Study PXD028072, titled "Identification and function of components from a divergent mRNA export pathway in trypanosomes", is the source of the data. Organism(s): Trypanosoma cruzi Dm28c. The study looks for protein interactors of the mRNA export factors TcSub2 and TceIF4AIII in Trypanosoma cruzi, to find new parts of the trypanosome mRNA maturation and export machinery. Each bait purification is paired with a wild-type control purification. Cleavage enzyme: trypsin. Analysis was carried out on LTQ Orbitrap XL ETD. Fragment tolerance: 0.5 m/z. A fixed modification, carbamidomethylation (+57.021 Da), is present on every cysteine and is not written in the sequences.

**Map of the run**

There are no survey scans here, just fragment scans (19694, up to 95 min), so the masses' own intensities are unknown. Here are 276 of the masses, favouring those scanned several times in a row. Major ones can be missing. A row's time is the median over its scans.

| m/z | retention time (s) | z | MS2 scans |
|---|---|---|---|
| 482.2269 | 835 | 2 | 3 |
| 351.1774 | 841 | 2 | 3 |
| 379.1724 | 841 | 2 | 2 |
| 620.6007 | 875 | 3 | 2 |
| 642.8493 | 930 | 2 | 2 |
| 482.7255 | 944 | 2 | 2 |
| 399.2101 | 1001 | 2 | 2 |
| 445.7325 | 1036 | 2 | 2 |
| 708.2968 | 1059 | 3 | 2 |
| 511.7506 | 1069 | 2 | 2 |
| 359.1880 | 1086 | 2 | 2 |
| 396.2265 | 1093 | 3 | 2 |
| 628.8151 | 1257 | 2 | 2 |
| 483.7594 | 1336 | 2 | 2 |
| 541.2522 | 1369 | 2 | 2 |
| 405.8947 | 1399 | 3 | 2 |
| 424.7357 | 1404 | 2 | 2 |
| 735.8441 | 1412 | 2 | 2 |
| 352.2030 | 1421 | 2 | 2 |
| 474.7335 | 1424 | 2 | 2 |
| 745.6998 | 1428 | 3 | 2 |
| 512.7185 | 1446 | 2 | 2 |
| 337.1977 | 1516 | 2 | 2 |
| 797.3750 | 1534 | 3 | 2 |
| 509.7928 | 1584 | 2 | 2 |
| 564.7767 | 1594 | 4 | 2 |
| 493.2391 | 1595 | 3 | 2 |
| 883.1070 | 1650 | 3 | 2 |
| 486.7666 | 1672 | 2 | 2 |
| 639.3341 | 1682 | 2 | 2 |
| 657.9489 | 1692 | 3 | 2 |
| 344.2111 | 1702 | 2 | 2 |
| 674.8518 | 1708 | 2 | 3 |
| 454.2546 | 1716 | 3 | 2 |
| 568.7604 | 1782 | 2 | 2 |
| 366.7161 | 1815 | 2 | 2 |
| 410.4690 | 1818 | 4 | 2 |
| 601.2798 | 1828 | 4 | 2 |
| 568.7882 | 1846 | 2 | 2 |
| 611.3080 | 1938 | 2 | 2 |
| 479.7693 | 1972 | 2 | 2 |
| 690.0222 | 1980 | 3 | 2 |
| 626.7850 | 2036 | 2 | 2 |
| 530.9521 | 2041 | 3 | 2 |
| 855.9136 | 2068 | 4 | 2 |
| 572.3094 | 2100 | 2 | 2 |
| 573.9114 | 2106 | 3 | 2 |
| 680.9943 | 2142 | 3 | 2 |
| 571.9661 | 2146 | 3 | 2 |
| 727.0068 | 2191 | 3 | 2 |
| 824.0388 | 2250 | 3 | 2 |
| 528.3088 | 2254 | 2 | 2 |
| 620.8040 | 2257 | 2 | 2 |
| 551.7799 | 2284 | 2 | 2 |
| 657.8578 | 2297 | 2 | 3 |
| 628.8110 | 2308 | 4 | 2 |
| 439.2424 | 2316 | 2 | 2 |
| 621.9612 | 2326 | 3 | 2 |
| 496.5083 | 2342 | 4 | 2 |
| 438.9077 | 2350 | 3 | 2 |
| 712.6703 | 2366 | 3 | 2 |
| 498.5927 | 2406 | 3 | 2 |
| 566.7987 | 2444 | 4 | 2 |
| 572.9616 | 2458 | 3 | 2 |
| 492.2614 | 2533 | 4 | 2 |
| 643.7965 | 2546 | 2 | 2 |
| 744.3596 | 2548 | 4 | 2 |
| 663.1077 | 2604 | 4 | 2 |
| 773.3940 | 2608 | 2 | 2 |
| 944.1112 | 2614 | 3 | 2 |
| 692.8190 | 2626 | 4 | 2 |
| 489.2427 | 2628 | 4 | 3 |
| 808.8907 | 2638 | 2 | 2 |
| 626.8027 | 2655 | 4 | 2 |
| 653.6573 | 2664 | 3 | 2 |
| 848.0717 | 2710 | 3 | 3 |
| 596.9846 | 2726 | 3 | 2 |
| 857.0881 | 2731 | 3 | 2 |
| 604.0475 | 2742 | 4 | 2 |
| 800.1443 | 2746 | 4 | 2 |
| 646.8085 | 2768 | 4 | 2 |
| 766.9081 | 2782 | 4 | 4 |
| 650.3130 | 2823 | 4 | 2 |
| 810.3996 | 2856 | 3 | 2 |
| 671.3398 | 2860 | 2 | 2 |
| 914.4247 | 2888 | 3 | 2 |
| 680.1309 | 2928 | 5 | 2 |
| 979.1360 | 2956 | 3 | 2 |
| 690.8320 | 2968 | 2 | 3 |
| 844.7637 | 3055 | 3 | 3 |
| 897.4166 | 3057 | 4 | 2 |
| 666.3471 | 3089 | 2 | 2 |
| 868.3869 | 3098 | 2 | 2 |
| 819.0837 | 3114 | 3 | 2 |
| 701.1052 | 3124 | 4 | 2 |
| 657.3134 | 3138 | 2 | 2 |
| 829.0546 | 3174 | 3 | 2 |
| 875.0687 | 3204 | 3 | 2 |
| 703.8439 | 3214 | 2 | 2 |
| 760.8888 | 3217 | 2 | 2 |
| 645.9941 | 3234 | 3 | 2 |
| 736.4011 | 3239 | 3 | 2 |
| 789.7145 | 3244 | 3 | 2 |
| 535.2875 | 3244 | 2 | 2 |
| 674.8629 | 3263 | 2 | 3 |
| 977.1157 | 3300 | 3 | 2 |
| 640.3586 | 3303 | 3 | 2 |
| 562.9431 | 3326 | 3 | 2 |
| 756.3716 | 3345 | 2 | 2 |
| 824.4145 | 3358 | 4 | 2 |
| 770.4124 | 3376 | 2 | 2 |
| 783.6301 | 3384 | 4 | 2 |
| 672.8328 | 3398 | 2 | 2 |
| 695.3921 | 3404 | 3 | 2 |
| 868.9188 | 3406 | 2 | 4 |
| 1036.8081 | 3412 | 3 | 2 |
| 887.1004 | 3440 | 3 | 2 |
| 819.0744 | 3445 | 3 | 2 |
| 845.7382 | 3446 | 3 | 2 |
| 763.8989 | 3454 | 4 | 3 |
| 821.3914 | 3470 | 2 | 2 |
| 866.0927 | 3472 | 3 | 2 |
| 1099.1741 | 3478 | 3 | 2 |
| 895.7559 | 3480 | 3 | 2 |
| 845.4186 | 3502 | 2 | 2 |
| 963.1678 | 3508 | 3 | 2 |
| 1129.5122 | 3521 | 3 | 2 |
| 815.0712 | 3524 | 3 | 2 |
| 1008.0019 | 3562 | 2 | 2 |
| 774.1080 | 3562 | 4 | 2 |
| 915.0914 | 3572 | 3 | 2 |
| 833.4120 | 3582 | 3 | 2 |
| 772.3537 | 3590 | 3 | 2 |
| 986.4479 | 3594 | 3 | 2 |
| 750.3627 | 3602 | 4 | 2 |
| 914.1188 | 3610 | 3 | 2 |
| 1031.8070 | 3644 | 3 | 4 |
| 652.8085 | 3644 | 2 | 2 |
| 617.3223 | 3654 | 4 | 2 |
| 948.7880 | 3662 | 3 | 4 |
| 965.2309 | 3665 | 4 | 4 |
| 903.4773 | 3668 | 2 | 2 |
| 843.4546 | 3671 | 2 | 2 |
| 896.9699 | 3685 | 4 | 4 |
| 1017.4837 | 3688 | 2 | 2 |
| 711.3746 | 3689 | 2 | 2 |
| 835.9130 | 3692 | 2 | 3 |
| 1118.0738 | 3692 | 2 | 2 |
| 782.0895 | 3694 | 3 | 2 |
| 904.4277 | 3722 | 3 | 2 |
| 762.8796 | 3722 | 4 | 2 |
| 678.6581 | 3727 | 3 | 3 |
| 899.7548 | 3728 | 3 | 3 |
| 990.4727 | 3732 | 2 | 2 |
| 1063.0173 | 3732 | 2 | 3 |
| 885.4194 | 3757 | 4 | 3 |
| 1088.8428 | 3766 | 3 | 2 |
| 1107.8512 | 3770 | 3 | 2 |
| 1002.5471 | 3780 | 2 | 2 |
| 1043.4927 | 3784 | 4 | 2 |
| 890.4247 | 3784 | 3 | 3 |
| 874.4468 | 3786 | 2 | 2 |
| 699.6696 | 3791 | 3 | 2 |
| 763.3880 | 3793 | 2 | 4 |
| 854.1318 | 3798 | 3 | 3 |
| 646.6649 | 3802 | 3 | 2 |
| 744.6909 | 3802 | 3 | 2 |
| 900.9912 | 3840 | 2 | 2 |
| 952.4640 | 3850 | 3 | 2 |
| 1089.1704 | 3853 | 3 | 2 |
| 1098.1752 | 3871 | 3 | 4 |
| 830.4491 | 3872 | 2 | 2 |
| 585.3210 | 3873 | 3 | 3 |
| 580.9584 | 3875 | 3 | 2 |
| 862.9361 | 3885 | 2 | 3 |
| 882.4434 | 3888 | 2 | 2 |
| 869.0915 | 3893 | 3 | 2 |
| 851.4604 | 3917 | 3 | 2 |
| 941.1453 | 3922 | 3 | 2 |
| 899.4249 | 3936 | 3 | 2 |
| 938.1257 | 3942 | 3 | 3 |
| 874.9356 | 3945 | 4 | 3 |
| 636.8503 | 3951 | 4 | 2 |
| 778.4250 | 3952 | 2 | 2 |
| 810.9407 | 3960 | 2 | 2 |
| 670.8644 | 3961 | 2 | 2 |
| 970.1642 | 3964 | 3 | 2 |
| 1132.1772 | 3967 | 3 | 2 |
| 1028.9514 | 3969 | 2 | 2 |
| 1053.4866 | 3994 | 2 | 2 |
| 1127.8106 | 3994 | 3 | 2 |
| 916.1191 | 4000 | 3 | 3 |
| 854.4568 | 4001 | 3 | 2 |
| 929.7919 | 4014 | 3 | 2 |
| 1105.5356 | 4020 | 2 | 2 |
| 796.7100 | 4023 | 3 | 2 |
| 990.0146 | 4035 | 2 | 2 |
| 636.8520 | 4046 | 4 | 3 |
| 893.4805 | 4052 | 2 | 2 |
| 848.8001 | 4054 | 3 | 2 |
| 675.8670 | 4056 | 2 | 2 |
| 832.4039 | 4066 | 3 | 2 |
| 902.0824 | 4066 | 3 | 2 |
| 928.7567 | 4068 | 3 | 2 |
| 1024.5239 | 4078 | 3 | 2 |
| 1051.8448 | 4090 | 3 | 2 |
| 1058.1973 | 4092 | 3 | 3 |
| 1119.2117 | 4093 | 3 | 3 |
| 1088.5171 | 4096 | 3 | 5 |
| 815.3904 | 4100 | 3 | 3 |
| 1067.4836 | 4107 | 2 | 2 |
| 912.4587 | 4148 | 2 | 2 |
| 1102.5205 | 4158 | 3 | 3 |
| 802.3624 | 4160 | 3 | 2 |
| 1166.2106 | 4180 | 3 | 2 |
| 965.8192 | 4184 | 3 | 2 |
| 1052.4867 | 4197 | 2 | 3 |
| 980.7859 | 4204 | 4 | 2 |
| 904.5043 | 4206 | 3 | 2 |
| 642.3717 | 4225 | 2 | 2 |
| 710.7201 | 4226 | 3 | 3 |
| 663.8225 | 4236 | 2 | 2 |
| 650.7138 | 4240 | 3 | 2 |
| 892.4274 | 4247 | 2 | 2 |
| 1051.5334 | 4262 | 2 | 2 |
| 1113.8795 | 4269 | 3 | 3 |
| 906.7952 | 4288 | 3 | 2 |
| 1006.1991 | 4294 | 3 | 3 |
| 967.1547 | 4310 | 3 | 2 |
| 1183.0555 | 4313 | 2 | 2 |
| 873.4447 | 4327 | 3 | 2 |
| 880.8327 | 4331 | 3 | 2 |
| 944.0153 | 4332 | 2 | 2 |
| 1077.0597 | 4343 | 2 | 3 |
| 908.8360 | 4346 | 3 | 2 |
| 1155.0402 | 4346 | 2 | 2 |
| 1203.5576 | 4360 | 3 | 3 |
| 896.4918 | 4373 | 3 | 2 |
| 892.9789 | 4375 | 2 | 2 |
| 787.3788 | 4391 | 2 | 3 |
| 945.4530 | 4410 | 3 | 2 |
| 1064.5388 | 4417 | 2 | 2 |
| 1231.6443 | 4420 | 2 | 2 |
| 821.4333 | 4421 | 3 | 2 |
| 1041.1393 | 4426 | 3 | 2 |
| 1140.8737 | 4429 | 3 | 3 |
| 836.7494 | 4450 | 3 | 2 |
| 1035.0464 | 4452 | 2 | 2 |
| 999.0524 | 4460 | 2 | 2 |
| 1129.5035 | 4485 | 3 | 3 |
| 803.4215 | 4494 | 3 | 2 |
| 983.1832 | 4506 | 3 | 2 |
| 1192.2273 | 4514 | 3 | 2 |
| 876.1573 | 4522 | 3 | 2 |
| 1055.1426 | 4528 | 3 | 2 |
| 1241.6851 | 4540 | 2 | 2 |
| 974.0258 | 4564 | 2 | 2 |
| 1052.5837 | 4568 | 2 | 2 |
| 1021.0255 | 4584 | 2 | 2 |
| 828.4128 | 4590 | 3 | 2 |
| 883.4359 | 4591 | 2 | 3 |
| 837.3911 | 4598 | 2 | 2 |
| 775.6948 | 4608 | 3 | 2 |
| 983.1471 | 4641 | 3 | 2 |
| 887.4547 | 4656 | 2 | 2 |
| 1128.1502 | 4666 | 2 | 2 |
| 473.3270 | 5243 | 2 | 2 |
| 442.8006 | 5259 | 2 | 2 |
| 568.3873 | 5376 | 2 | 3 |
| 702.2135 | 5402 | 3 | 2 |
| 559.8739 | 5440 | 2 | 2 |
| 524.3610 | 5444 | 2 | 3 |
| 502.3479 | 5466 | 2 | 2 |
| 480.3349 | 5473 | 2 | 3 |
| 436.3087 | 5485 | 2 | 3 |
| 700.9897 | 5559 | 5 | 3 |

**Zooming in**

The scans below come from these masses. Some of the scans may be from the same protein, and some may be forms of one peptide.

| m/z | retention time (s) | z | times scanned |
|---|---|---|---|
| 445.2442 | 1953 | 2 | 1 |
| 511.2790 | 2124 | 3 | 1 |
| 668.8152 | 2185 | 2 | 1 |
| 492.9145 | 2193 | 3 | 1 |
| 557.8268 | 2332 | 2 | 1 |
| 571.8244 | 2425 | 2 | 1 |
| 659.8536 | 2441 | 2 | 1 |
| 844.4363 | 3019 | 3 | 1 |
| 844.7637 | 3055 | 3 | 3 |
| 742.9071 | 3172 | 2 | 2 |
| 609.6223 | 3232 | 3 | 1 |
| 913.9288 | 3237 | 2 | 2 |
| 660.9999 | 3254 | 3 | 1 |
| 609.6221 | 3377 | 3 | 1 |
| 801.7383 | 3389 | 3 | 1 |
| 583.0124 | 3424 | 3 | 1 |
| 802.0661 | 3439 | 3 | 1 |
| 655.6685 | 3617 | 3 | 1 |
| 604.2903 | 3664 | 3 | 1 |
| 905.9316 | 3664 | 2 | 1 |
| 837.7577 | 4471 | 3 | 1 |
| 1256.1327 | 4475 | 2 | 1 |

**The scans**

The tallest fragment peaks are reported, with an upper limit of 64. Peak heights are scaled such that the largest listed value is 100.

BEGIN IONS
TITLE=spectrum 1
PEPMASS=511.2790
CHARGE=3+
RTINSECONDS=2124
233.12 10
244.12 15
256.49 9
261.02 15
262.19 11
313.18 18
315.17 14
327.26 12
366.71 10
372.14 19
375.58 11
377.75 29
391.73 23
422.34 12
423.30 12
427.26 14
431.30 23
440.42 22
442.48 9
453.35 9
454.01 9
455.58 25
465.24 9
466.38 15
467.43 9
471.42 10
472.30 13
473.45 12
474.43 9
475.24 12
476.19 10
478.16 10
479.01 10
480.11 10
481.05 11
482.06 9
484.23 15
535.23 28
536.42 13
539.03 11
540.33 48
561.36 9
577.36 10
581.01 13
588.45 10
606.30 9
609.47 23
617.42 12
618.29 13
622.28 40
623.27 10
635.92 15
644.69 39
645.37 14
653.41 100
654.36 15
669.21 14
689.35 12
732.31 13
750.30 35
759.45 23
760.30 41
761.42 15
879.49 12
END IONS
Top hit: GRNVIIEQSYGAPK - very high
Protein: Chaperonin HSP60, mitochondrial (HSP60, Q95046)
Peak assignments: b6 (653.41) | b5 (540.33) | y6 (622.28) | b12^2 (644.69) | y7 (750.30) | y5 (535.23) | b11^2 (609.47) | b7^2 (391.73) | y8^2 (440.42) | y4 (372.14) | y2 (244.12) | b6+i (654.36) | b4 (427.26) | y3 (315.17) | y5+i (536.42) | b10^2 (581.01) | b6^2 (327.26) | y7^2 (375.58) | y6+i (623.27)

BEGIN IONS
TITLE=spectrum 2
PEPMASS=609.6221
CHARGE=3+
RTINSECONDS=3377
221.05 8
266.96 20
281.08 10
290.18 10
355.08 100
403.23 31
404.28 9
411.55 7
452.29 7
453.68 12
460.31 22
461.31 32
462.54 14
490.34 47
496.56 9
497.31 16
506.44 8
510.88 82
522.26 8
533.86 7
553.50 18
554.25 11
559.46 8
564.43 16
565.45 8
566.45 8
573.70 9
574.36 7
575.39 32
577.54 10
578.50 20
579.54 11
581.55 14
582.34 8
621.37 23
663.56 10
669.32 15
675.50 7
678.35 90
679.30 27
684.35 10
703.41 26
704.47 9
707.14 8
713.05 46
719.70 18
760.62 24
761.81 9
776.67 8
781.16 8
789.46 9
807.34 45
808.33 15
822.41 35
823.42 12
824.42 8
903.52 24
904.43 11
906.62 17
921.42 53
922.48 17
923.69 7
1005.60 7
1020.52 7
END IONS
Top hit: TM[Oxidation]TTELEVVEGMSIDR - very high
Protein: Chaperonin HSP60, mitochondrial (HSP60, Q95046)
Peak assignments: y6 (678.35) | b9^2 (510.88) | b8 (921.42) | y4 (490.34) | b13^2 (713.05) | y7 (807.34) | b7 (822.41) | b8^2 (461.31) | b10^2 (575.39) | y3 (403.23) | y6+i (679.30) | b14-H2O^2 (760.62) | y5 (621.37) | b8+i (922.48) | y7+i (808.33) | b12^2 (669.32) | b7+i (823.42) | y8^2 (453.68) | y2 (290.18) | y3+i (404.28) | a2 (221.05) | y14-H2O^2 (781.16) | b9 (1020.52) | b8-H2O^2 (452.29) | y9 (1005.60)

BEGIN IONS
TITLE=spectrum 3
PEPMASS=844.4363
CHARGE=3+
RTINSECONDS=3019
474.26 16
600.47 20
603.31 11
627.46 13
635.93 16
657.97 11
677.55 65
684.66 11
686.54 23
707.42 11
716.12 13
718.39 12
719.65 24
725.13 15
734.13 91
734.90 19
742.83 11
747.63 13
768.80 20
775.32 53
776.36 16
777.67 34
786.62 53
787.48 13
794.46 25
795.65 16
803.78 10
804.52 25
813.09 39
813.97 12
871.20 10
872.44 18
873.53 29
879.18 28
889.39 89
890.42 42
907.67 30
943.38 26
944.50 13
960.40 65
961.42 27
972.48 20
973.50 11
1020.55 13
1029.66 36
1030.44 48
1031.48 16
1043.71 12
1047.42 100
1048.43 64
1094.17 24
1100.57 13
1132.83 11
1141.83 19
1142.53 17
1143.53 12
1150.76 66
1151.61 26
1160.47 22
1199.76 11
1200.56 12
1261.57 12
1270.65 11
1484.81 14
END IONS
Top hit: KVTSTENIVQVATISANGDEELGR - very high
Protein: Chaperonin HSP60, mitochondrial (HSP60, Q95046)
Peak assignments: y10 (1047.42) | y8 (889.39) | b22^2 (1150.76) | b13-H2O^2 (677.55) | y9 (960.40) | y10+i (1048.43) | b15^2 (786.62) | y7 (775.32) | y10-NH3 (1030.44) | y8+i (890.42) | b16-H2O^2 (813.09) | b20^2 (1029.66) | b18^2 (907.67) | b8 (873.53) | b17^2 (879.18) | y9+i (961.42) | y9-NH3 or y18^2 (943.38) | b21^2 (1094.17) | b13^2 (686.54) | y11 (1160.47) | b9 (972.48) | b11^2 (600.47) | y11-H2O (1142.53) | y4 (474.26) | y7+i (776.36) | b12^2 (635.93) | y10-NH3+i (1031.48) | b14 (1484.81) | b10 (1100.57) | b20-H2O^2 (1020.55) | y6 (718.39) | y12 (1261.57) | y5 (603.31) | b11 (1199.76) | b12 (1270.65) | b14^2 (742.83) | b9+i (973.50) | y14-H2O^2 (707.42) | y13-H2O^2 (657.97)

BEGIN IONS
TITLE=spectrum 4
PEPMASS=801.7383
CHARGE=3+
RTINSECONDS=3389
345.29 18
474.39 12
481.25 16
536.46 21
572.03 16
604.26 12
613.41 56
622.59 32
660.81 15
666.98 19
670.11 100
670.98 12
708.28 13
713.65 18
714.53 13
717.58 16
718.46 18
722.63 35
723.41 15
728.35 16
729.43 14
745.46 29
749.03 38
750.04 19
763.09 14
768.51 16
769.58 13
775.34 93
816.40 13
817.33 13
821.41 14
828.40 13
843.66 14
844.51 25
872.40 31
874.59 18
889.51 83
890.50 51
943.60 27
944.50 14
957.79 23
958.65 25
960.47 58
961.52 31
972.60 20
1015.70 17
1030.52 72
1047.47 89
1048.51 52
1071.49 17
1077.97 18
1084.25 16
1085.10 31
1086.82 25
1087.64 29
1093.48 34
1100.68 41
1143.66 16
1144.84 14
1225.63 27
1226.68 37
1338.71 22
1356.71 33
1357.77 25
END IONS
Relative to scan 3, this peptide measures about 128.09 Da lighter. The peaks in common include that scan's y4, y6, y7, y8, y9 and y10. Moved by the same mass, divided by the ion's charge: that scan's b8 to 745.46 (b7 here), b9 to 844.51 (b8 here), b10 to 972.60 (b9 here), b11 to 1071.49 (b10 here), b13^2 to 622.59 (b12^2 here).
Top hit: VTSTENIVQVATISANGDEELGR - very high
Protein: Chaperonin HSP60, mitochondrial (HSP60, Q95046)
Peak assignments: b13-H2O^2 (670.11) | y7 (775.34) | y10 (1047.47) | y8 (889.51) | y9 (960.47) | b12-H2O^2 (613.41) | y10+i (1048.51) | y8+i (890.50) | b15-H2O^2 (749.03) | b14^2 (722.63) | b13 (1356.71) | b12^2 (622.59) | y8-NH3 (872.40) | y9+i (961.52) | b7 (745.46) | y18^2 (943.60) | b12-H2O (1225.63) | b13+i (1357.77) | b8 (844.51) | b21^2 (1086.82) | b13-H2O (1338.71) | b9 (972.60) | y13^2 (666.98) | y6 (718.46) | y3 (345.29) | b10 (1071.49) | b11^2 or y11-H2O^2 (572.03) | b7-NH3 (728.35) | b17^2 (843.66) | a6 (604.26) | y4 (474.39)

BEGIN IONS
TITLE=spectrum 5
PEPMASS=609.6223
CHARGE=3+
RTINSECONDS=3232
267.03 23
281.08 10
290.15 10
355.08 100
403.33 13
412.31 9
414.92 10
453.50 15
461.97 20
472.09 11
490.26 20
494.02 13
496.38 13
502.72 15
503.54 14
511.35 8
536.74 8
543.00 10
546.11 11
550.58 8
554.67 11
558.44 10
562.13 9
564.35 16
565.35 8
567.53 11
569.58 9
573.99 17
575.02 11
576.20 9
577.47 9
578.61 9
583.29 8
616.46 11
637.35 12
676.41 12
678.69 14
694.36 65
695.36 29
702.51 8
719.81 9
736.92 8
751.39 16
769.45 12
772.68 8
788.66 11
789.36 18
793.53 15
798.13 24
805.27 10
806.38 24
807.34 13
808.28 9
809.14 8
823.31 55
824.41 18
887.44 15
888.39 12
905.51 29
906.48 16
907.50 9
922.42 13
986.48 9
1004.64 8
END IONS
Same precursor as scan 2, but 2 min earlier. A modification may sit on another residue here, which would move the fragments between the two sites. The peaks in common include that scan's y2, y3 and y4.
Top hit: TMTTELEVVEGM[Oxidation]SIDR - very high
Protein: Chaperonin HSP60, mitochondrial (HSP60, Q95046)
Peak assignments: y6 (694.36) | y7 (823.31) | y6+i (695.36) | b8 (905.51) | b7 (806.38) | y14^2 (798.13) | y8^2 (461.97) | y4 (490.26) | y7+i (824.41) | b5 (564.35) | b8+i (906.48) | b8-H2O (887.44) | y3 (403.33) | b7+i (807.34) | y8 (922.42) | y5 (637.35) | b14^2 (769.45) | y2 (290.15) | b9-H2O (986.48) | y9^2 (511.35) | b9 (1004.64) | b5+i (565.35)

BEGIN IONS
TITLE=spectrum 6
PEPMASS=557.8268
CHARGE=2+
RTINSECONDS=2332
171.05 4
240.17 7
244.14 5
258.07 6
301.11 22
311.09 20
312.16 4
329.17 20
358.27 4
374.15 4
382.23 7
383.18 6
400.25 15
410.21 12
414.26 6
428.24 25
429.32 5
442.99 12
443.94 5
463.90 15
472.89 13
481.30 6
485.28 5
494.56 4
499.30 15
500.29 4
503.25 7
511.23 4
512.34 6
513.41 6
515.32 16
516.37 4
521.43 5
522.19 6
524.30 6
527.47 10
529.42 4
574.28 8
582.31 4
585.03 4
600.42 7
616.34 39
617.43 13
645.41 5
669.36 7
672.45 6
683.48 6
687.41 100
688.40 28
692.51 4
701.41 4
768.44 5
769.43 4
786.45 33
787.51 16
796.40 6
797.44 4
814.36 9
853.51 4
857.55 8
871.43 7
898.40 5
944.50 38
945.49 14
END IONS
Top hit: AVSAVATTLGPK - very high
Protein: Chaperonin HSP60, mitochondrial (HSP60, Q95046)
Peak assignments: y7 (687.41) | y6 (616.34) | y10 (944.50) | y8 (786.45) | y7+i (688.40) | b5 (428.24) | y3 (301.11) | b4-H2O (311.09) | b4 (329.17) | y5 (515.32) | y8+i (787.51) | y10-H2O^2 (463.90) | a5 (400.25) | b6 (499.30) | y10+i (945.49) | y10^2 (472.89) | y6+i (617.43) | b5-H2O (410.21) | b9 (814.36) | y9 (857.55) | y7-H2O (669.36) | b10 (871.43) | b7 (600.42) | b3-H2O (240.17) | b9-H2O (796.40) | y4 (414.26) | b6-H2O (481.30) | b3 (258.07) | y8-H2O (768.44) | y2 (244.14) | b6+i (500.29) | b7-H2O (582.31) | b8 (701.41) | b10-H2O (853.51) | b2 (171.05) | y5+i (516.37) | b9-H2O+i (797.44)

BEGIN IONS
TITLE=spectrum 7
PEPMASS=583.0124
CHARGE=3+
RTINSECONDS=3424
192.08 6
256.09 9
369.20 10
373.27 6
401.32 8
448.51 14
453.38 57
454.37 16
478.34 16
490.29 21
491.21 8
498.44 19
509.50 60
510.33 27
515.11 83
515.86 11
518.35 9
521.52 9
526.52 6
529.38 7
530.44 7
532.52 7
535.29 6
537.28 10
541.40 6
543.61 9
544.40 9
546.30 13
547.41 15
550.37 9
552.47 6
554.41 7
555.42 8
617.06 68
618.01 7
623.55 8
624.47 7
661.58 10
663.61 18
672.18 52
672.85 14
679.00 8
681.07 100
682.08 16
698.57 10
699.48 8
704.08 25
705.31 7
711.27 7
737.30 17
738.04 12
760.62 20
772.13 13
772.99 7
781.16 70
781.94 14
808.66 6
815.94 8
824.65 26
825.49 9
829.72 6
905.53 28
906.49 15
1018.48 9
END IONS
Top hit: VSSIQTILPALNHVVR - very high
Protein: a variant or close relative of Chaperonin HSP60, mitochondrial (HSP60, Q95046)
Peak assignments: y12^2 (681.07) | b5 (515.11) | y14^2 (781.16) | y11^2 (617.06) | y9^2 (509.50) | y8^2 (453.38) | y8 (905.53) | y15^2 (824.65) | y8+i (906.49) | b4-H2O or y6^2 (369.20) | b3-H2O or y2-H2O (256.09) | y9 (1018.48) | b13-H2O^2 (679.00) | b7-H2O (711.27) | y3 (373.27)

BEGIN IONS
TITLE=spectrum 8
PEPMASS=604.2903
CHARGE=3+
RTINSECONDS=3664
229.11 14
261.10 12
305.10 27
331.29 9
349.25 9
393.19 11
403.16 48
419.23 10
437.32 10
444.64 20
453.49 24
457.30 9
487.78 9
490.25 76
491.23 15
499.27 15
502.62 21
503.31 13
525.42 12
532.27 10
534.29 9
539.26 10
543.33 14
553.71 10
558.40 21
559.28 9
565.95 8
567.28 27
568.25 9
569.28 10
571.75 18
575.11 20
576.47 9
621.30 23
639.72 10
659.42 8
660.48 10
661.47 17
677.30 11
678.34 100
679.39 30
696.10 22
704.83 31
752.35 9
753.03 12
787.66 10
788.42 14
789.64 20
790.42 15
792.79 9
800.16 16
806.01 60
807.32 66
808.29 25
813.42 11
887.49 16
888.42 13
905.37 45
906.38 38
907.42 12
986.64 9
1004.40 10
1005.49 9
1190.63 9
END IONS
Compared with scan 2, this peptide measures about 16.00 Da lighter. Recurring here: scan 2's y3, y4, y5, y6 and y7. Shifted by that mass, divided by the ion's charge: that scan's b8 to 905.37, b9 to 1004.40, b9^2 to 502.62, b10^2 to 567.28, b12^2 to 661.47.
Top hit: TMTTELEVVEGMSIDR - very high
Protein: Chaperonin HSP60, mitochondrial (HSP60, Q95046)
Peak assignments: y6 (678.34) | y4 (490.25) | y7 (807.32) | y3 (403.16) | b8 (905.37) | b13^2 (704.83) | y6+i (679.39) | b10^2 (567.28) | y7+i (808.29) | b8^2 or y8^2 (453.49) | y5 (621.30) | b9^2 (502.62) | b10-H2O^2 (558.40) | b12^2 (661.47) | y4+i (491.23) | y9^2 (503.31) | b6 (677.30) | b9 (1004.40) | b11 (1190.63) | b14-H2O^2 (752.35)

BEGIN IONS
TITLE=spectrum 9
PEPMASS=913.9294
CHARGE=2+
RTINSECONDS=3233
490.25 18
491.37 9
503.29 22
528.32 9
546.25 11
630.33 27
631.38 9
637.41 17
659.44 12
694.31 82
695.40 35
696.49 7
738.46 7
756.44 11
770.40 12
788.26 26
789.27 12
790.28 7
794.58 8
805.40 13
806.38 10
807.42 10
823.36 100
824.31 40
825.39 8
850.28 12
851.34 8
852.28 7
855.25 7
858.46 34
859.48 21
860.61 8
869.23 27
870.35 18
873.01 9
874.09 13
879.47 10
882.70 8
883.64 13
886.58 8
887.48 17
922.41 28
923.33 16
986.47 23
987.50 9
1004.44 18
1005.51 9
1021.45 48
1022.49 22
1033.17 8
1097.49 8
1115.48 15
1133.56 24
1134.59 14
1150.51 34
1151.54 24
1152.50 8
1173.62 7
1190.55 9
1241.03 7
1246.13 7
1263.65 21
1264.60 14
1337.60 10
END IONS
The same neutral mass as scan 5, at another charge and at about the same time. The peaks in common include scan 5's y4, y5, y6, y7 and y8.
Top hit: TMTTELEVVEGM[Oxidation]SIDR - very high
Protein: Chaperonin HSP60, mitochondrial (HSP60, Q95046)
Peak assignments: y7 (823.36) | y6 (694.31) | y9 (1021.45) | y7+i (824.31) | y6+i (695.40) | y10 (1150.51) | y8 (922.41) | b7-H2O (788.26) | y10+i (1151.54) | b10 (1133.56) | b9-H2O (986.47) | y9+i (1022.49) | y11 (1263.65) | b9 or y9-NH3 (1004.44) | y4 (490.25) | b8-H2O (887.48) | y5 (637.41) | y8+i (923.33) | b10-H2O (1115.48) | b10+i (1134.59) | y11+i (1264.60) | b7-H2O+i (789.27) | b5-H2O (546.25) | b12 (1337.60) | b9-H2O+i (987.50) | b11 (1190.55) | y13-H2O^2 (738.46) | b11-NH3 (1173.62)

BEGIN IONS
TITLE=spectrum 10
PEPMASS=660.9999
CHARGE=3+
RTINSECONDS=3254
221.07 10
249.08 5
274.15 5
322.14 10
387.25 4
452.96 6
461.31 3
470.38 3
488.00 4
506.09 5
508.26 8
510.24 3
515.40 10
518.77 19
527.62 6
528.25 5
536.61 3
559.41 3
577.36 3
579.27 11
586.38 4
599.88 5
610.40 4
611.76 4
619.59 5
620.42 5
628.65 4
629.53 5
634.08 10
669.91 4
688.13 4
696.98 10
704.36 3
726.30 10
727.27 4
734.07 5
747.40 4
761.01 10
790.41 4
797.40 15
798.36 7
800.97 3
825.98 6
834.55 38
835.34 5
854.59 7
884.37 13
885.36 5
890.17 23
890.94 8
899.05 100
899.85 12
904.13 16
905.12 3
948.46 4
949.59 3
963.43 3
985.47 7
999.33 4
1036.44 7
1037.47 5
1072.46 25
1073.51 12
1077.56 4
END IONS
Top hit: AIEFKDPFENM[Oxidation]GAQLVR - very high
Protein: Chaperonin HSP60, mitochondrial (HSP60, Q95046)
Peak assignments: y15^2 (899.05) | y14^2 (834.55) | y15-H2O^2 (890.17) | b16^2 (904.13) | y12^2 (696.98) | y4 (515.40) | y13^2 (761.01) | y6^2 (322.14) | b15^2 (854.59) | y8^2 (452.96) | b13^2 (734.07) | y2 (274.15) | y3 (387.25) | b9 (1077.56) | b8 (948.46) | y7 (790.41) | y5 (586.38) | b11^2 (669.91) | b6 (704.36) | b4 (461.31) | b8+i (949.59)

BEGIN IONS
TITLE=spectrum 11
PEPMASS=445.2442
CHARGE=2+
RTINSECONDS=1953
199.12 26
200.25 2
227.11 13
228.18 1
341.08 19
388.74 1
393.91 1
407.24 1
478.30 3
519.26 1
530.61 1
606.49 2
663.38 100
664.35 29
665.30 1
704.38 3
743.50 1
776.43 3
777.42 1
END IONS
Top hit: LIGQAMEK - very high
Protein: Chaperonin HSP60, mitochondrial (HSP60, Q95046)
Peak assignments: y6 (663.38) | y6+i (664.35) | a2 (199.12) | b2 (227.11) | y7 (776.43) | y4 (478.30) | y3 (407.24) | y7+i (777.42)

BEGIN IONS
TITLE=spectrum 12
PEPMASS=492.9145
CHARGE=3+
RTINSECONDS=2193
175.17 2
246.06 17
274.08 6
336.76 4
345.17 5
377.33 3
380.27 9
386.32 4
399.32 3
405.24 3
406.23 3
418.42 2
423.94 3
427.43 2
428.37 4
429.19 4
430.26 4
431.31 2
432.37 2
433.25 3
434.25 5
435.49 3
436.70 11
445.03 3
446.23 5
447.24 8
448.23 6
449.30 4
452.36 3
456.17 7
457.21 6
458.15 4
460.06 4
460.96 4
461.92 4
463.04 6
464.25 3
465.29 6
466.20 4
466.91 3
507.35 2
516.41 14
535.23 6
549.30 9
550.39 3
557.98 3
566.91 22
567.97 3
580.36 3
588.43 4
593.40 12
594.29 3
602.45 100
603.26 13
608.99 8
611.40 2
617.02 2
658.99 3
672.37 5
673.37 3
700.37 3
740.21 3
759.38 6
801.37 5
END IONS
Top hit: CIATGTNPIDMKR - very high
Protein: Chaperonin HSP60, mitochondrial (HSP60, Q95046)
Peak assignments: y11^2 (602.45) | y10^2 (566.91) | a2 (246.06) | y9^2 (516.41) | y11-H2O^2 (593.40) | y4 (549.30) | y6^2 (380.27) | y6 (759.38) | b2 (274.08) | b3 (345.17) | b4 (446.23) | y3 (434.25) | y4+i (550.39) | y1 (175.17)

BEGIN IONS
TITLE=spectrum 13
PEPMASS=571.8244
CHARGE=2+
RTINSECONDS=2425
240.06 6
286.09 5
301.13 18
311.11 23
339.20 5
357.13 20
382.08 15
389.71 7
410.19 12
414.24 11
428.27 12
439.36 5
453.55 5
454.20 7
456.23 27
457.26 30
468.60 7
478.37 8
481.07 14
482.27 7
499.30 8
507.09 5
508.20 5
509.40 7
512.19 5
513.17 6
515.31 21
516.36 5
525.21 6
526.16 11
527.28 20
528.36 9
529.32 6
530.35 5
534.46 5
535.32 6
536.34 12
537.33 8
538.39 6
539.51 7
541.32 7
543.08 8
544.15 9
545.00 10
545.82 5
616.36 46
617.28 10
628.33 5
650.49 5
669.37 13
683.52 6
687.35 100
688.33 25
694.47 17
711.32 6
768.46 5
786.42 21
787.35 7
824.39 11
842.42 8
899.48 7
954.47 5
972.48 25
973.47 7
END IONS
Relative to scan 6, this peptide measures about 28.00 Da heavier. The peaks in common include scan 6's y3, y4, y5, y6, y7 and y8. Shifted by that mass: that scan's b3 to 286.09, b4 to 357.13, b5 to 456.23, b6 to 527.28, b7 to 628.33.
Top hit: AVS[Formyl]AVATTLGPK - high
Protein: Chaperonin HSP60, mitochondrial (HSP60, Q95046)
Peak assignments: y7 (687.35) | y6 (616.36) | b5 (456.23) | y7+i (688.33) | y10 (972.48) | y5 (515.31) | y8 (786.42) | b6 (527.28) | b4 (357.13) | y3 (301.13) | y7-H2O (669.37) | a5 (428.27) | y11^2 (536.34) | b9-H2O (824.39) | y4 (414.24) | y6+i (617.28) | b6+i (528.36) | b9 (842.42) | a6 (499.30) | b10 (899.48) | y10+i (973.47) | y8+i (787.35) | b8-H2O (711.32) | y5+i (516.36) | b7 (628.33) | b3 (286.09) | y10-H2O (954.47) | b4-H2O (339.20) | y8-H2O (768.46)

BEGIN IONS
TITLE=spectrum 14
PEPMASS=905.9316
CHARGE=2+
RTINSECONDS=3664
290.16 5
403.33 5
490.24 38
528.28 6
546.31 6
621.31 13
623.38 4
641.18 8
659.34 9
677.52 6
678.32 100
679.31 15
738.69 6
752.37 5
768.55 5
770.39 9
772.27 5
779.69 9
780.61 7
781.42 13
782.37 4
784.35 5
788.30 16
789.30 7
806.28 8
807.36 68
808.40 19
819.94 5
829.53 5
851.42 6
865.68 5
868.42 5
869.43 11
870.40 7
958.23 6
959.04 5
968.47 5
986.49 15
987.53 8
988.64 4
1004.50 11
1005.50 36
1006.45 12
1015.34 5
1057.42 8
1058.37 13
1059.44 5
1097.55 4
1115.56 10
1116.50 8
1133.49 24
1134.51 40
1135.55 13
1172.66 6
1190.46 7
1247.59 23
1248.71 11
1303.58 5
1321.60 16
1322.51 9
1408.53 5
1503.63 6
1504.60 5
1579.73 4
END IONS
Same neutral mass as scan 8, at another charge and at about the same time. The peaks in common include scan 8's b9, b11, y3, y4, y5, y6 and y7.
Top hit: TMTTELEVVEGMSIDR - very high
Protein: Chaperonin HSP60, mitochondrial (HSP60, Q95046)
Peak assignments: y6 (678.32) | y7 (807.36) | y10 (1134.51) | y4 (490.24) | y9 (1005.50) | b10 (1133.49) | y11 (1247.59) | y7+i (808.40) | b7-H2O (788.30) | b12 (1321.60) | b9-H2O (986.49) | y6+i (679.31) | y10+i (1135.55) | y5 (621.31) | y9+i (1006.45) | b9 (1004.50) | y11+i (1248.71) | b10-H2O (1115.56) | b12+i (1322.51) | b6-H2O (659.34) | b7 (806.28) | b11 (1190.46) | b5-H2O (546.31) | b14-H2O (1503.63) | b11-H2O (1172.66) | b12-H2O (1303.58) | y3 (403.33) | b13 (1408.53) | b14-H2O+i (1504.60) | y2 (290.16)

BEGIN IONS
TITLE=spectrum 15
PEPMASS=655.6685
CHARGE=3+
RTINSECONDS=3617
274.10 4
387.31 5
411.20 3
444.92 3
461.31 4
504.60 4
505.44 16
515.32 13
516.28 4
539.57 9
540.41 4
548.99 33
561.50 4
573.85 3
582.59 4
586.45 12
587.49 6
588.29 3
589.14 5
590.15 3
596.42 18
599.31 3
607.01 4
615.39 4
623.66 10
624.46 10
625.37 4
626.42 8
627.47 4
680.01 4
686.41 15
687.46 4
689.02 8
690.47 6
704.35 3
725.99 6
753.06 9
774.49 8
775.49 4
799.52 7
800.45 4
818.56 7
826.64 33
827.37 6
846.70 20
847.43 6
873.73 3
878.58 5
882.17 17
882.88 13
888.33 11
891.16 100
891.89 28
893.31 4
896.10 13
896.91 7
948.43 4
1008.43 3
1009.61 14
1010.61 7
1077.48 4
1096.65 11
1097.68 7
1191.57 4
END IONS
Against scan 10, this peptide measures about 15.99 Da lighter. Recurring here: that scan's b4, b6, b8, b9, y2, y3, y4 and y5. Moved by the same mass, divided by the ion's charge: that scan's b13^2 to 725.99, b15^2 to 846.70, b16^2 to 896.10, y7 to 774.49, y8^2 to 444.92.
Top hit: AIEFKDPFENMGAQLVR - very high
Protein: Chaperonin HSP60, mitochondrial (HSP60, Q95046)
Peak assignments: y15^2 (891.16) | y14^2 (826.64) | b15^2 (846.70) | b10^2 (596.42) | y15-H2O^2 (882.17) | b6-H2O (686.41) | y4 (515.32) | b16^2 (896.10) | y5 (586.45) | y8 (888.33) | b9^2 (539.57) | y13^2 (753.06) | y12^2 (689.02) | y7 (774.49) | b12^2 (690.47) | y5+i (587.49) | b13^2 (725.99) | y3 (387.31) | b8 (948.43) | y7+i (775.49) | b10 (1191.57) | y2 (274.10) | b9 (1077.48) | y4+i (516.28) | b6-H2O+i (687.46) | b4 (461.31) | b6 (704.35) | y8^2 (444.92)

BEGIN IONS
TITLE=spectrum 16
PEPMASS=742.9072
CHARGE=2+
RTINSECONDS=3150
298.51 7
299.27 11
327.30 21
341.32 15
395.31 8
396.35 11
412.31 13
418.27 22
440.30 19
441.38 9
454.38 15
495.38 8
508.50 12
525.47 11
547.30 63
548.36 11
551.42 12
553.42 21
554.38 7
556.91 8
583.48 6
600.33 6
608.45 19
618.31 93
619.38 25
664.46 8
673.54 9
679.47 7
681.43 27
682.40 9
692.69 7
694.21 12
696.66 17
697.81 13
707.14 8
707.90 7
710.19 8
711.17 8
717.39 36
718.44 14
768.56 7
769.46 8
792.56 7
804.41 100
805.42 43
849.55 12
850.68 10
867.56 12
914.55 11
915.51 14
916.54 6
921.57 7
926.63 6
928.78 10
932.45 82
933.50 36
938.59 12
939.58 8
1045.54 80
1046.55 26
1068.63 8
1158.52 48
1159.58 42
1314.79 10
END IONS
Top hit: AVGVILQSVAEQS[Formyl]R - high
Protein: Chaperonin HSP60, mitochondrial (HSP60, Q95046)
Peak assignments: y7 (804.41) | y5 (618.31) | y8 (932.45) | y9 (1045.54) | y4 (547.30) | y10 (1158.52) | y7+i (805.42) | y10+i (1159.58) | y6 (717.39) | y8+i (933.50) | b7 (681.43) | y9+i (1046.55) | y5+i (619.38) | y3 (418.27) | b6 (553.42) | b4 (327.30) | b5 (440.30) | y6+i (718.44) | a5 (412.31) | b9-H2O (849.55) | b10 (938.59) | b9 (867.56) | a4 (299.27) | a6 (525.47) | y4+i (548.36) | y12 (1314.79) | b7+i (682.40) | b7-NH3 (664.46) | b10+i (939.58) | b8 (768.56) | b6+i (554.38) | b10-NH3 (921.57) | y5-H2O (600.33)

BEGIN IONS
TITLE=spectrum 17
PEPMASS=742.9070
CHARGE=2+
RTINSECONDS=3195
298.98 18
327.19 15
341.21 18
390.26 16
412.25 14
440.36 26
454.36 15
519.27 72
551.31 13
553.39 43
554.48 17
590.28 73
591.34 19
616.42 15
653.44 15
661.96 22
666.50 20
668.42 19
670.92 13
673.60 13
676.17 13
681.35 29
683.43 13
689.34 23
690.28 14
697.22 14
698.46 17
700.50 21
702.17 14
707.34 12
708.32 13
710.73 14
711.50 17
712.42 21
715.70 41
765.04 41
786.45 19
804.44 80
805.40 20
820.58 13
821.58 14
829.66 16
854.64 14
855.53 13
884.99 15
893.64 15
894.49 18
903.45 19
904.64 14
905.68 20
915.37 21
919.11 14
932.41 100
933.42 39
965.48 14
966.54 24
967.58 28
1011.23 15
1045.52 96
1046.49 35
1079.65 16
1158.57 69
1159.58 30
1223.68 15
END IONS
The same precursor as scan 16. A modification may sit on another residue here, which would move the fragments between the two sites. Recurring here: that scan's b4, b5, b6, b7, y7, y8, y9 and y10.
Top hit: AVGVILQS[Formyl]VAEQSR - high
Protein: Chaperonin HSP60, mitochondrial (HSP60, Q95046)
Peak assignments: y8 (932.41) | y9 (1045.52) | y7 (804.44) | y5 (590.28) | y4 (519.27) | y10 (1158.57) | b6 (553.39) | y8+i (933.42) | y9+i (1046.49) | y10+i (1159.58) | b7 (681.35) | b5 (440.36) | b10 (966.54) | y6 (689.34) | y8-NH3 (915.37) | y7+i (805.40) | y5+i (591.34) | b6+i (554.48) | y3 (390.26) | b12 (1223.68) | b4 (327.19) | a7 (653.44) | a5 (412.25) | y13^2 (707.34)

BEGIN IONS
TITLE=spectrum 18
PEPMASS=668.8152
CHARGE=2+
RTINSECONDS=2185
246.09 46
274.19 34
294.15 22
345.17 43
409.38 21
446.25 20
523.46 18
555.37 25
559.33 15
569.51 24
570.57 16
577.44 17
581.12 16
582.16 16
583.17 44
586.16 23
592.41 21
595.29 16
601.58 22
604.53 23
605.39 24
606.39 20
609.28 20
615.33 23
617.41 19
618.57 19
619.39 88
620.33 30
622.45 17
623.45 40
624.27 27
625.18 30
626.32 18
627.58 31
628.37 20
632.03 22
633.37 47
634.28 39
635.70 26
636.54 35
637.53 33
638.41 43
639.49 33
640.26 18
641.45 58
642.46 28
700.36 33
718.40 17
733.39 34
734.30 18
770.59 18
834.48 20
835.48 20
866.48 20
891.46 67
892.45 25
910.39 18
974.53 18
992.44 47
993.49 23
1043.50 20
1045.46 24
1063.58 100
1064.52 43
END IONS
Compared with scan 12, this peptide measures about 140.11 Da lighter. The peaks in common include that scan's b2, b3 and b4. Shifted by that mass: scan 12's y3 to 294.15 (y2 here), y6 to 619.39 (y5 here).
Top hit: CIATGTNPIDM[Oxidation]K - very high
Protein: Chaperonin HSP60, mitochondrial (HSP60, Q95046)
Peak assignments: y10 (1063.58) | y5 (619.39) | y8 (891.46) | y9 (992.44) | a2 (246.09) | y10+i (1064.52) | b3 (345.17) | b2 (274.19) | y6 (733.39) | b7-H2O (700.36) | y5+i (620.33) | y8+i (892.45) | y9+i (993.49) | y2 (294.15) | b10 (1043.50) | b4 (446.25) | y7 (834.48) | b9-H2O (910.39) | y6+i (734.30) | y9-H2O (974.53) | b7 (718.40)

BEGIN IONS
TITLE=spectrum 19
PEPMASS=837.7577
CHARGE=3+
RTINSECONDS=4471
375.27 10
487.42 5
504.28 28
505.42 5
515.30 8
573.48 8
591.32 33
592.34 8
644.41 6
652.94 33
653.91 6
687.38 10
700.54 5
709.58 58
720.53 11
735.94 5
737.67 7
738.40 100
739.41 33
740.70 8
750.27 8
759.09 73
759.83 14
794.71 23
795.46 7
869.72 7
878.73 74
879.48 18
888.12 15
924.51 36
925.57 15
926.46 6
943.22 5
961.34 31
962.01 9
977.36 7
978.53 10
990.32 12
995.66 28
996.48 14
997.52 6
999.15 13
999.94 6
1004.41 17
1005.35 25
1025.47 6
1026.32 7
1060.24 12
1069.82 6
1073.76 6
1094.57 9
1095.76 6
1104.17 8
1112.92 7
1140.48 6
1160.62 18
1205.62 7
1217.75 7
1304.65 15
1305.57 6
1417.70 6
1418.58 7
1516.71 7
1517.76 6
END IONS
Top hit: TNDLAGDGTTTSAVLVASVFSESLR - high
Protein: Chaperonin HSP60, mitochondrial (HSP60, Q95046)
Peak assignments: y6 (738.40) | b19-H2O^2 (878.73) | b16^2 (759.09) | b15^2 (709.58) | y8 (924.51) | b14^2 (652.94) | y5 (591.32) | y6+i (739.41) | b20^2 (961.34) | y4 (504.28) | y9 or b21-H2O^2 (995.66) | b17^2 (794.71) | b21^2 (1004.41) | y8+i (925.57) | b14 (1304.65) | y20^2 (999.15) | b22-H2O^2 (1060.24) | y3 (375.27) | y9-NH3 (978.53) | b7 (687.38) | y10 (1094.57) | y5+i (592.34) | b5 (515.30) | b16 (1516.71) | b16+i (1517.76) | b14+i (1305.57) | b15 (1417.70) | y10+i (1095.76) | b15-H2O^2 (700.54) | y4+i (505.42)

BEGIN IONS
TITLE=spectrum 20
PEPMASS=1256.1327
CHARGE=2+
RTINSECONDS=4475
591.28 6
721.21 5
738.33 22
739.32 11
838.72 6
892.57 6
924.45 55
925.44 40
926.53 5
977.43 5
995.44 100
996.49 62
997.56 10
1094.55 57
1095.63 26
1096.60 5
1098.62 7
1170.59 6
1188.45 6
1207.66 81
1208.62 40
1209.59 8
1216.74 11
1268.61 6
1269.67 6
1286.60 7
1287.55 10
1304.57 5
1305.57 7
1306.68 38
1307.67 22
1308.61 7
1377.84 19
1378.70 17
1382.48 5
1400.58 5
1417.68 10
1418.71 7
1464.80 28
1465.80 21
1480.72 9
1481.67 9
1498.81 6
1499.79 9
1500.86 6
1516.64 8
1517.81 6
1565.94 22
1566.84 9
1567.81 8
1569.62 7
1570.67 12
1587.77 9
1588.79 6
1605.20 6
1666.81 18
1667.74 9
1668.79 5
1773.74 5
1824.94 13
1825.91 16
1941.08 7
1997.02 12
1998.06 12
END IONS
Same neutral mass as scan 19, in a different charge state and at about the same time. The peaks in common include that scan's b14, b15, b16, y5, y6, y8 and y10.
Top hit: TNDLAGDGTTTSAVLVASVFSESLR - very high
Protein: Chaperonin HSP60, mitochondrial (HSP60, Q95046)
Peak assignments: y9 (995.44) | y11 (1207.66) | y9+i (996.49) | y10 (1094.55) | y8 (924.45) | y11+i (1208.62) | y8+i (925.44) | y12 (1306.68) | y14 (1464.80) | y10+i (1095.63) | y12+i (1307.67) | y6 (738.33) | y15 (1565.94) | y14+i (1465.80) | y13 (1377.84) | y16 (1666.81) | y13+i (1378.70) | y18+i (1825.91) | y18 (1824.94) | y20 (1997.02) | y20+i (1998.06) | b17-NH3 (1570.67) | y6+i (739.32) | b14-NH3 (1287.55) | b15 (1417.68) | y15+i (1566.84) | b17 (1587.77) | b16-NH3 (1499.79) | y16+i (1667.74) | b16 (1516.64) | b14-H2O (1286.60) | b17-H2O (1569.62) | b15+i (1418.71) | b16-H2O (1498.81) | b16+i (1517.81) | b16-NH3+i (1500.86) | b13-NH3 (1188.45) | b17+i (1588.79) | y5 (591.28) | b19 (1773.74) | b14 (1304.57) | y9-H2O (977.43) | b15-NH3 (1400.58)

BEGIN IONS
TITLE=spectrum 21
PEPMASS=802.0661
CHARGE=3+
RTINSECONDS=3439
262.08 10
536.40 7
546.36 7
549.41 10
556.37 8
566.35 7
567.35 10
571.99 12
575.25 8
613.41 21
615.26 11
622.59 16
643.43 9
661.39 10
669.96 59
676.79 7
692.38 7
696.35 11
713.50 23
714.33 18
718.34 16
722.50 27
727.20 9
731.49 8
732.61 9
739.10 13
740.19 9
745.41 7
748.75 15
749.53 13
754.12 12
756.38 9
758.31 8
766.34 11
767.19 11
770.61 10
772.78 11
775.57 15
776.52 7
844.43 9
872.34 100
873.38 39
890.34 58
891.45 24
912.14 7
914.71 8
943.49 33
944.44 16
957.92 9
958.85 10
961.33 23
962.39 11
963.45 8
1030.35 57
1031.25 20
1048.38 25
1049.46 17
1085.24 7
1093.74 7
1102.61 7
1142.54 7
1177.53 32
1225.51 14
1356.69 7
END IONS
Against scan 4, this peptide measures about 0.98 Da heavier. Shared peaks include that scan's b7, b8, b12^2, b13, b14^2 and y6.
Top hit: VTSTENIVQVATISAN[Deamidated]GDEELGR - high
Protein: Chaperonin HSP60, mitochondrial (HSP60, Q95046)
Peak assignments: y8-H2O (872.34) | b13-H2O^2 (669.96) | y8 (890.34) | b20^2 (1030.35) | y8-H2O+i (873.38) | b14^2 (722.50) | y10 (1048.38) | y8+i (891.45) | y9 (961.33) | b14-H2O^2 (713.50) | b12-H2O^2 (613.41) | y10+i (1049.46) | y6 (718.34) | b12^2 (622.59) | b11^2 (571.99) | y9+i (962.39) | b6-NH3 (615.26) | b8 (844.43) | y7-NH3 (758.31) | b7 (745.41) | b11 (1142.54) | y21-H2O^2 (1093.74) | b13 (1356.69) | b10^2 (536.40) | y21^2 (1102.61)

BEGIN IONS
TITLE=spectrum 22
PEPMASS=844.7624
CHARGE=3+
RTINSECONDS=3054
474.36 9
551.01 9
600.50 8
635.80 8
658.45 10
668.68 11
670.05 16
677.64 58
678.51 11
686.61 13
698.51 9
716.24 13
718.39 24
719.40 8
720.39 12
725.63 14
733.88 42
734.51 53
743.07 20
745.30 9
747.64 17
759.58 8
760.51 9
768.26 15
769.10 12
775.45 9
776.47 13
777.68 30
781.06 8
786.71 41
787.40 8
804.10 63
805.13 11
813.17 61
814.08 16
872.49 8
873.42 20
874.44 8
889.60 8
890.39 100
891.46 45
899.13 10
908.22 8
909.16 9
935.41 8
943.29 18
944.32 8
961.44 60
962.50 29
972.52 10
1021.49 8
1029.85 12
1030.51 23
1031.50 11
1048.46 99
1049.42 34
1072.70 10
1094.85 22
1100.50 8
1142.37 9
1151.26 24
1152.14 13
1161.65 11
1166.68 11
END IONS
Relative to scan 3, the neutral mass is about 0.98 Da heavier. Shared peaks include scan 3's b12^2, b13^2, b14^2, b15^2, b22^2, y4, y6 and y7.
Top hit: KVTSTENIVQVATISAN[Deamidated]GDEELGR - high
Protein: Chaperonin HSP60, mitochondrial (HSP60, Q95046)
Peak assignments: y8 (890.39) | y10 (1048.46) | b16-H2O^2 (813.17) | y9 (961.44) | y8+i (891.46) | b14-H2O^2 (733.88) | b15^2 (786.71) | y10+i (1049.42) | y9+i (962.50) | b22^2 (1151.26) | y6 (718.39) | b20^2 or y10-H2O (1030.51) | b8 or y8-NH3 (873.42) | b14^2 (743.07) | b13^2 (686.61) | y11 (1161.65) | b18-H2O^2 (899.13) | b9 (972.52) | y7 (775.45) | y4 (474.36) | b10^2 (551.01) | b12^2 (635.80) | b11^2 (600.50) | y15^2 (781.06) | b18^2 (908.22) | y6+i (719.40)

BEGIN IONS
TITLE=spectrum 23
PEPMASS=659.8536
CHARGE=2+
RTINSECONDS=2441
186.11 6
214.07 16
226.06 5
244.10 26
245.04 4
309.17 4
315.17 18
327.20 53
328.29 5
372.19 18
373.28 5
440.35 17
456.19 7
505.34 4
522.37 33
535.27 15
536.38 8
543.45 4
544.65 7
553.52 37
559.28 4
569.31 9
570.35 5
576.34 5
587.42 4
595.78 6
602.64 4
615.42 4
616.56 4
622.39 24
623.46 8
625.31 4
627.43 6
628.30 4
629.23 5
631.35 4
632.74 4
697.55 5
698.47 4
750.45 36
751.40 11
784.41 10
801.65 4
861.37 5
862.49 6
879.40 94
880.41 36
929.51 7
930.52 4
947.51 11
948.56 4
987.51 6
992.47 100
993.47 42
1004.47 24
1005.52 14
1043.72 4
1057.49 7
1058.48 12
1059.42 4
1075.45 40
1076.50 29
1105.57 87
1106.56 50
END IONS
Compared with scan 1, this peptide measures about 213.12 Da lighter. Recurring here: scan 1's y2, y3, y4, y5, y6 and y7. Shifted by that mass: scan 1's b4 to 214.07 (b2 here), b5 to 327.20 (b3 here).
Top hit: NVIIEQSYGAPK - very high
Protein: Chaperonin HSP60, mitochondrial (HSP60, Q95046)
Peak assignments: y9 (992.47) | y8 (879.40) | y10 (1105.57) | b3 (327.20) | y10+i (1106.56) | y9+i (993.47) | b10 (1075.45) | y10^2 (553.52) | y7 (750.45) | y8+i (880.41) | b10+i (1076.50) | y2 (244.10) | y6 (622.39) | b9 (1004.47) | y3 (315.17) | y4 (372.19) | b4 or y8^2 (440.35) | b2 (214.07) | y5 (535.27) | b9+i (1005.52) | b10-NH3 (1058.48) | b8 (947.51) | y7+i (751.40) | b7 (784.41) | b5 (569.31) | y6+i (623.46) | b10-H2O (1057.49) | b8-H2O (929.51) | b9-NH3 (987.51) | a2 (186.11) | y8-H2O (861.37) | y2-H2O (226.06) | y4+i (373.28) | b8+i (948.56) | b10-NH3+i (1059.42) | b3-H2O (309.17)

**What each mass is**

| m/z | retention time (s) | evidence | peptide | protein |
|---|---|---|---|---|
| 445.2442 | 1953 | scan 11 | LIGQAMEK | HSP60 |
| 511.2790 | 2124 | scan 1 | GRNVIIEQSYGAPK | HSP60 |
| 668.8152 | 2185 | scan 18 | CIATGTNPIDM[Oxidation]K | HSP60 |
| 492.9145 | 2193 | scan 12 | CIATGTNPIDMKR | HSP60 |
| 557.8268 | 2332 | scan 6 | AVSAVATTLGPK | HSP60 |
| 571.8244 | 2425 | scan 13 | AVS[Formyl]AVATTLGPK | HSP60 |
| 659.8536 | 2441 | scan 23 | NVIIEQSYGAPK | HSP60 |
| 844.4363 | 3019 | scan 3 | KVTSTENIVQVATISANGDEELGR | HSP60 |
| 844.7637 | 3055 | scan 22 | KVTSTENIVQVATISAN[Deamidated]GDEELGR | HSP60 |
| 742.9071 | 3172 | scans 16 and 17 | AVGVILQS[Formyl]VAEQSR | HSP60 |
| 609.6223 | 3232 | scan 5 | TMTTELEVVEGM[Oxidation]SIDR | HSP60 |
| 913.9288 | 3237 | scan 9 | TMTTELEVVEGM[Oxidation]SIDR | HSP60 |
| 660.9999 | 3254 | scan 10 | AIEFKDPFENM[Oxidation]GAQLVR | HSP60 |
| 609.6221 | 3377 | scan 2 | TM[Oxidation]TTELEVVEGMSIDR | HSP60 |
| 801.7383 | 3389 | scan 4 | VTSTENIVQVATISANGDEELGR | HSP60 |
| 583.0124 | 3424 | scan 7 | VSSIQTILPALNHVVR | a variant or close relative of HSP60 |
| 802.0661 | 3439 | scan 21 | VTSTENIVQVATISAN[Deamidated]GDEELGR | HSP60 |
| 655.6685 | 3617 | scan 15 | AIEFKDPFENMGAQLVR | HSP60 |
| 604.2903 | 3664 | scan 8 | TMTTELEVVEGMSIDR | HSP60 |
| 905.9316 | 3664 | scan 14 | TMTTELEVVEGMSIDR | HSP60 |
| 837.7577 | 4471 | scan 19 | TNDLAGDGTTTSAVLVASVFSESLR | HSP60 |
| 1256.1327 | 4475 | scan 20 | TNDLAGDGTTTSAVLVASVFSESLR | HSP60 |

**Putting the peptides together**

- Scans 1, 2, 3, 4, 5, 6, 7, 8, 9, 10, 11, 12, 13, 14, 15, 16, 17, 18, 19, 20, 21, 22 and 23: 13 peptides of Chaperonin HSP60, mitochondrial (HSP60, Q95046) or of its close relatives.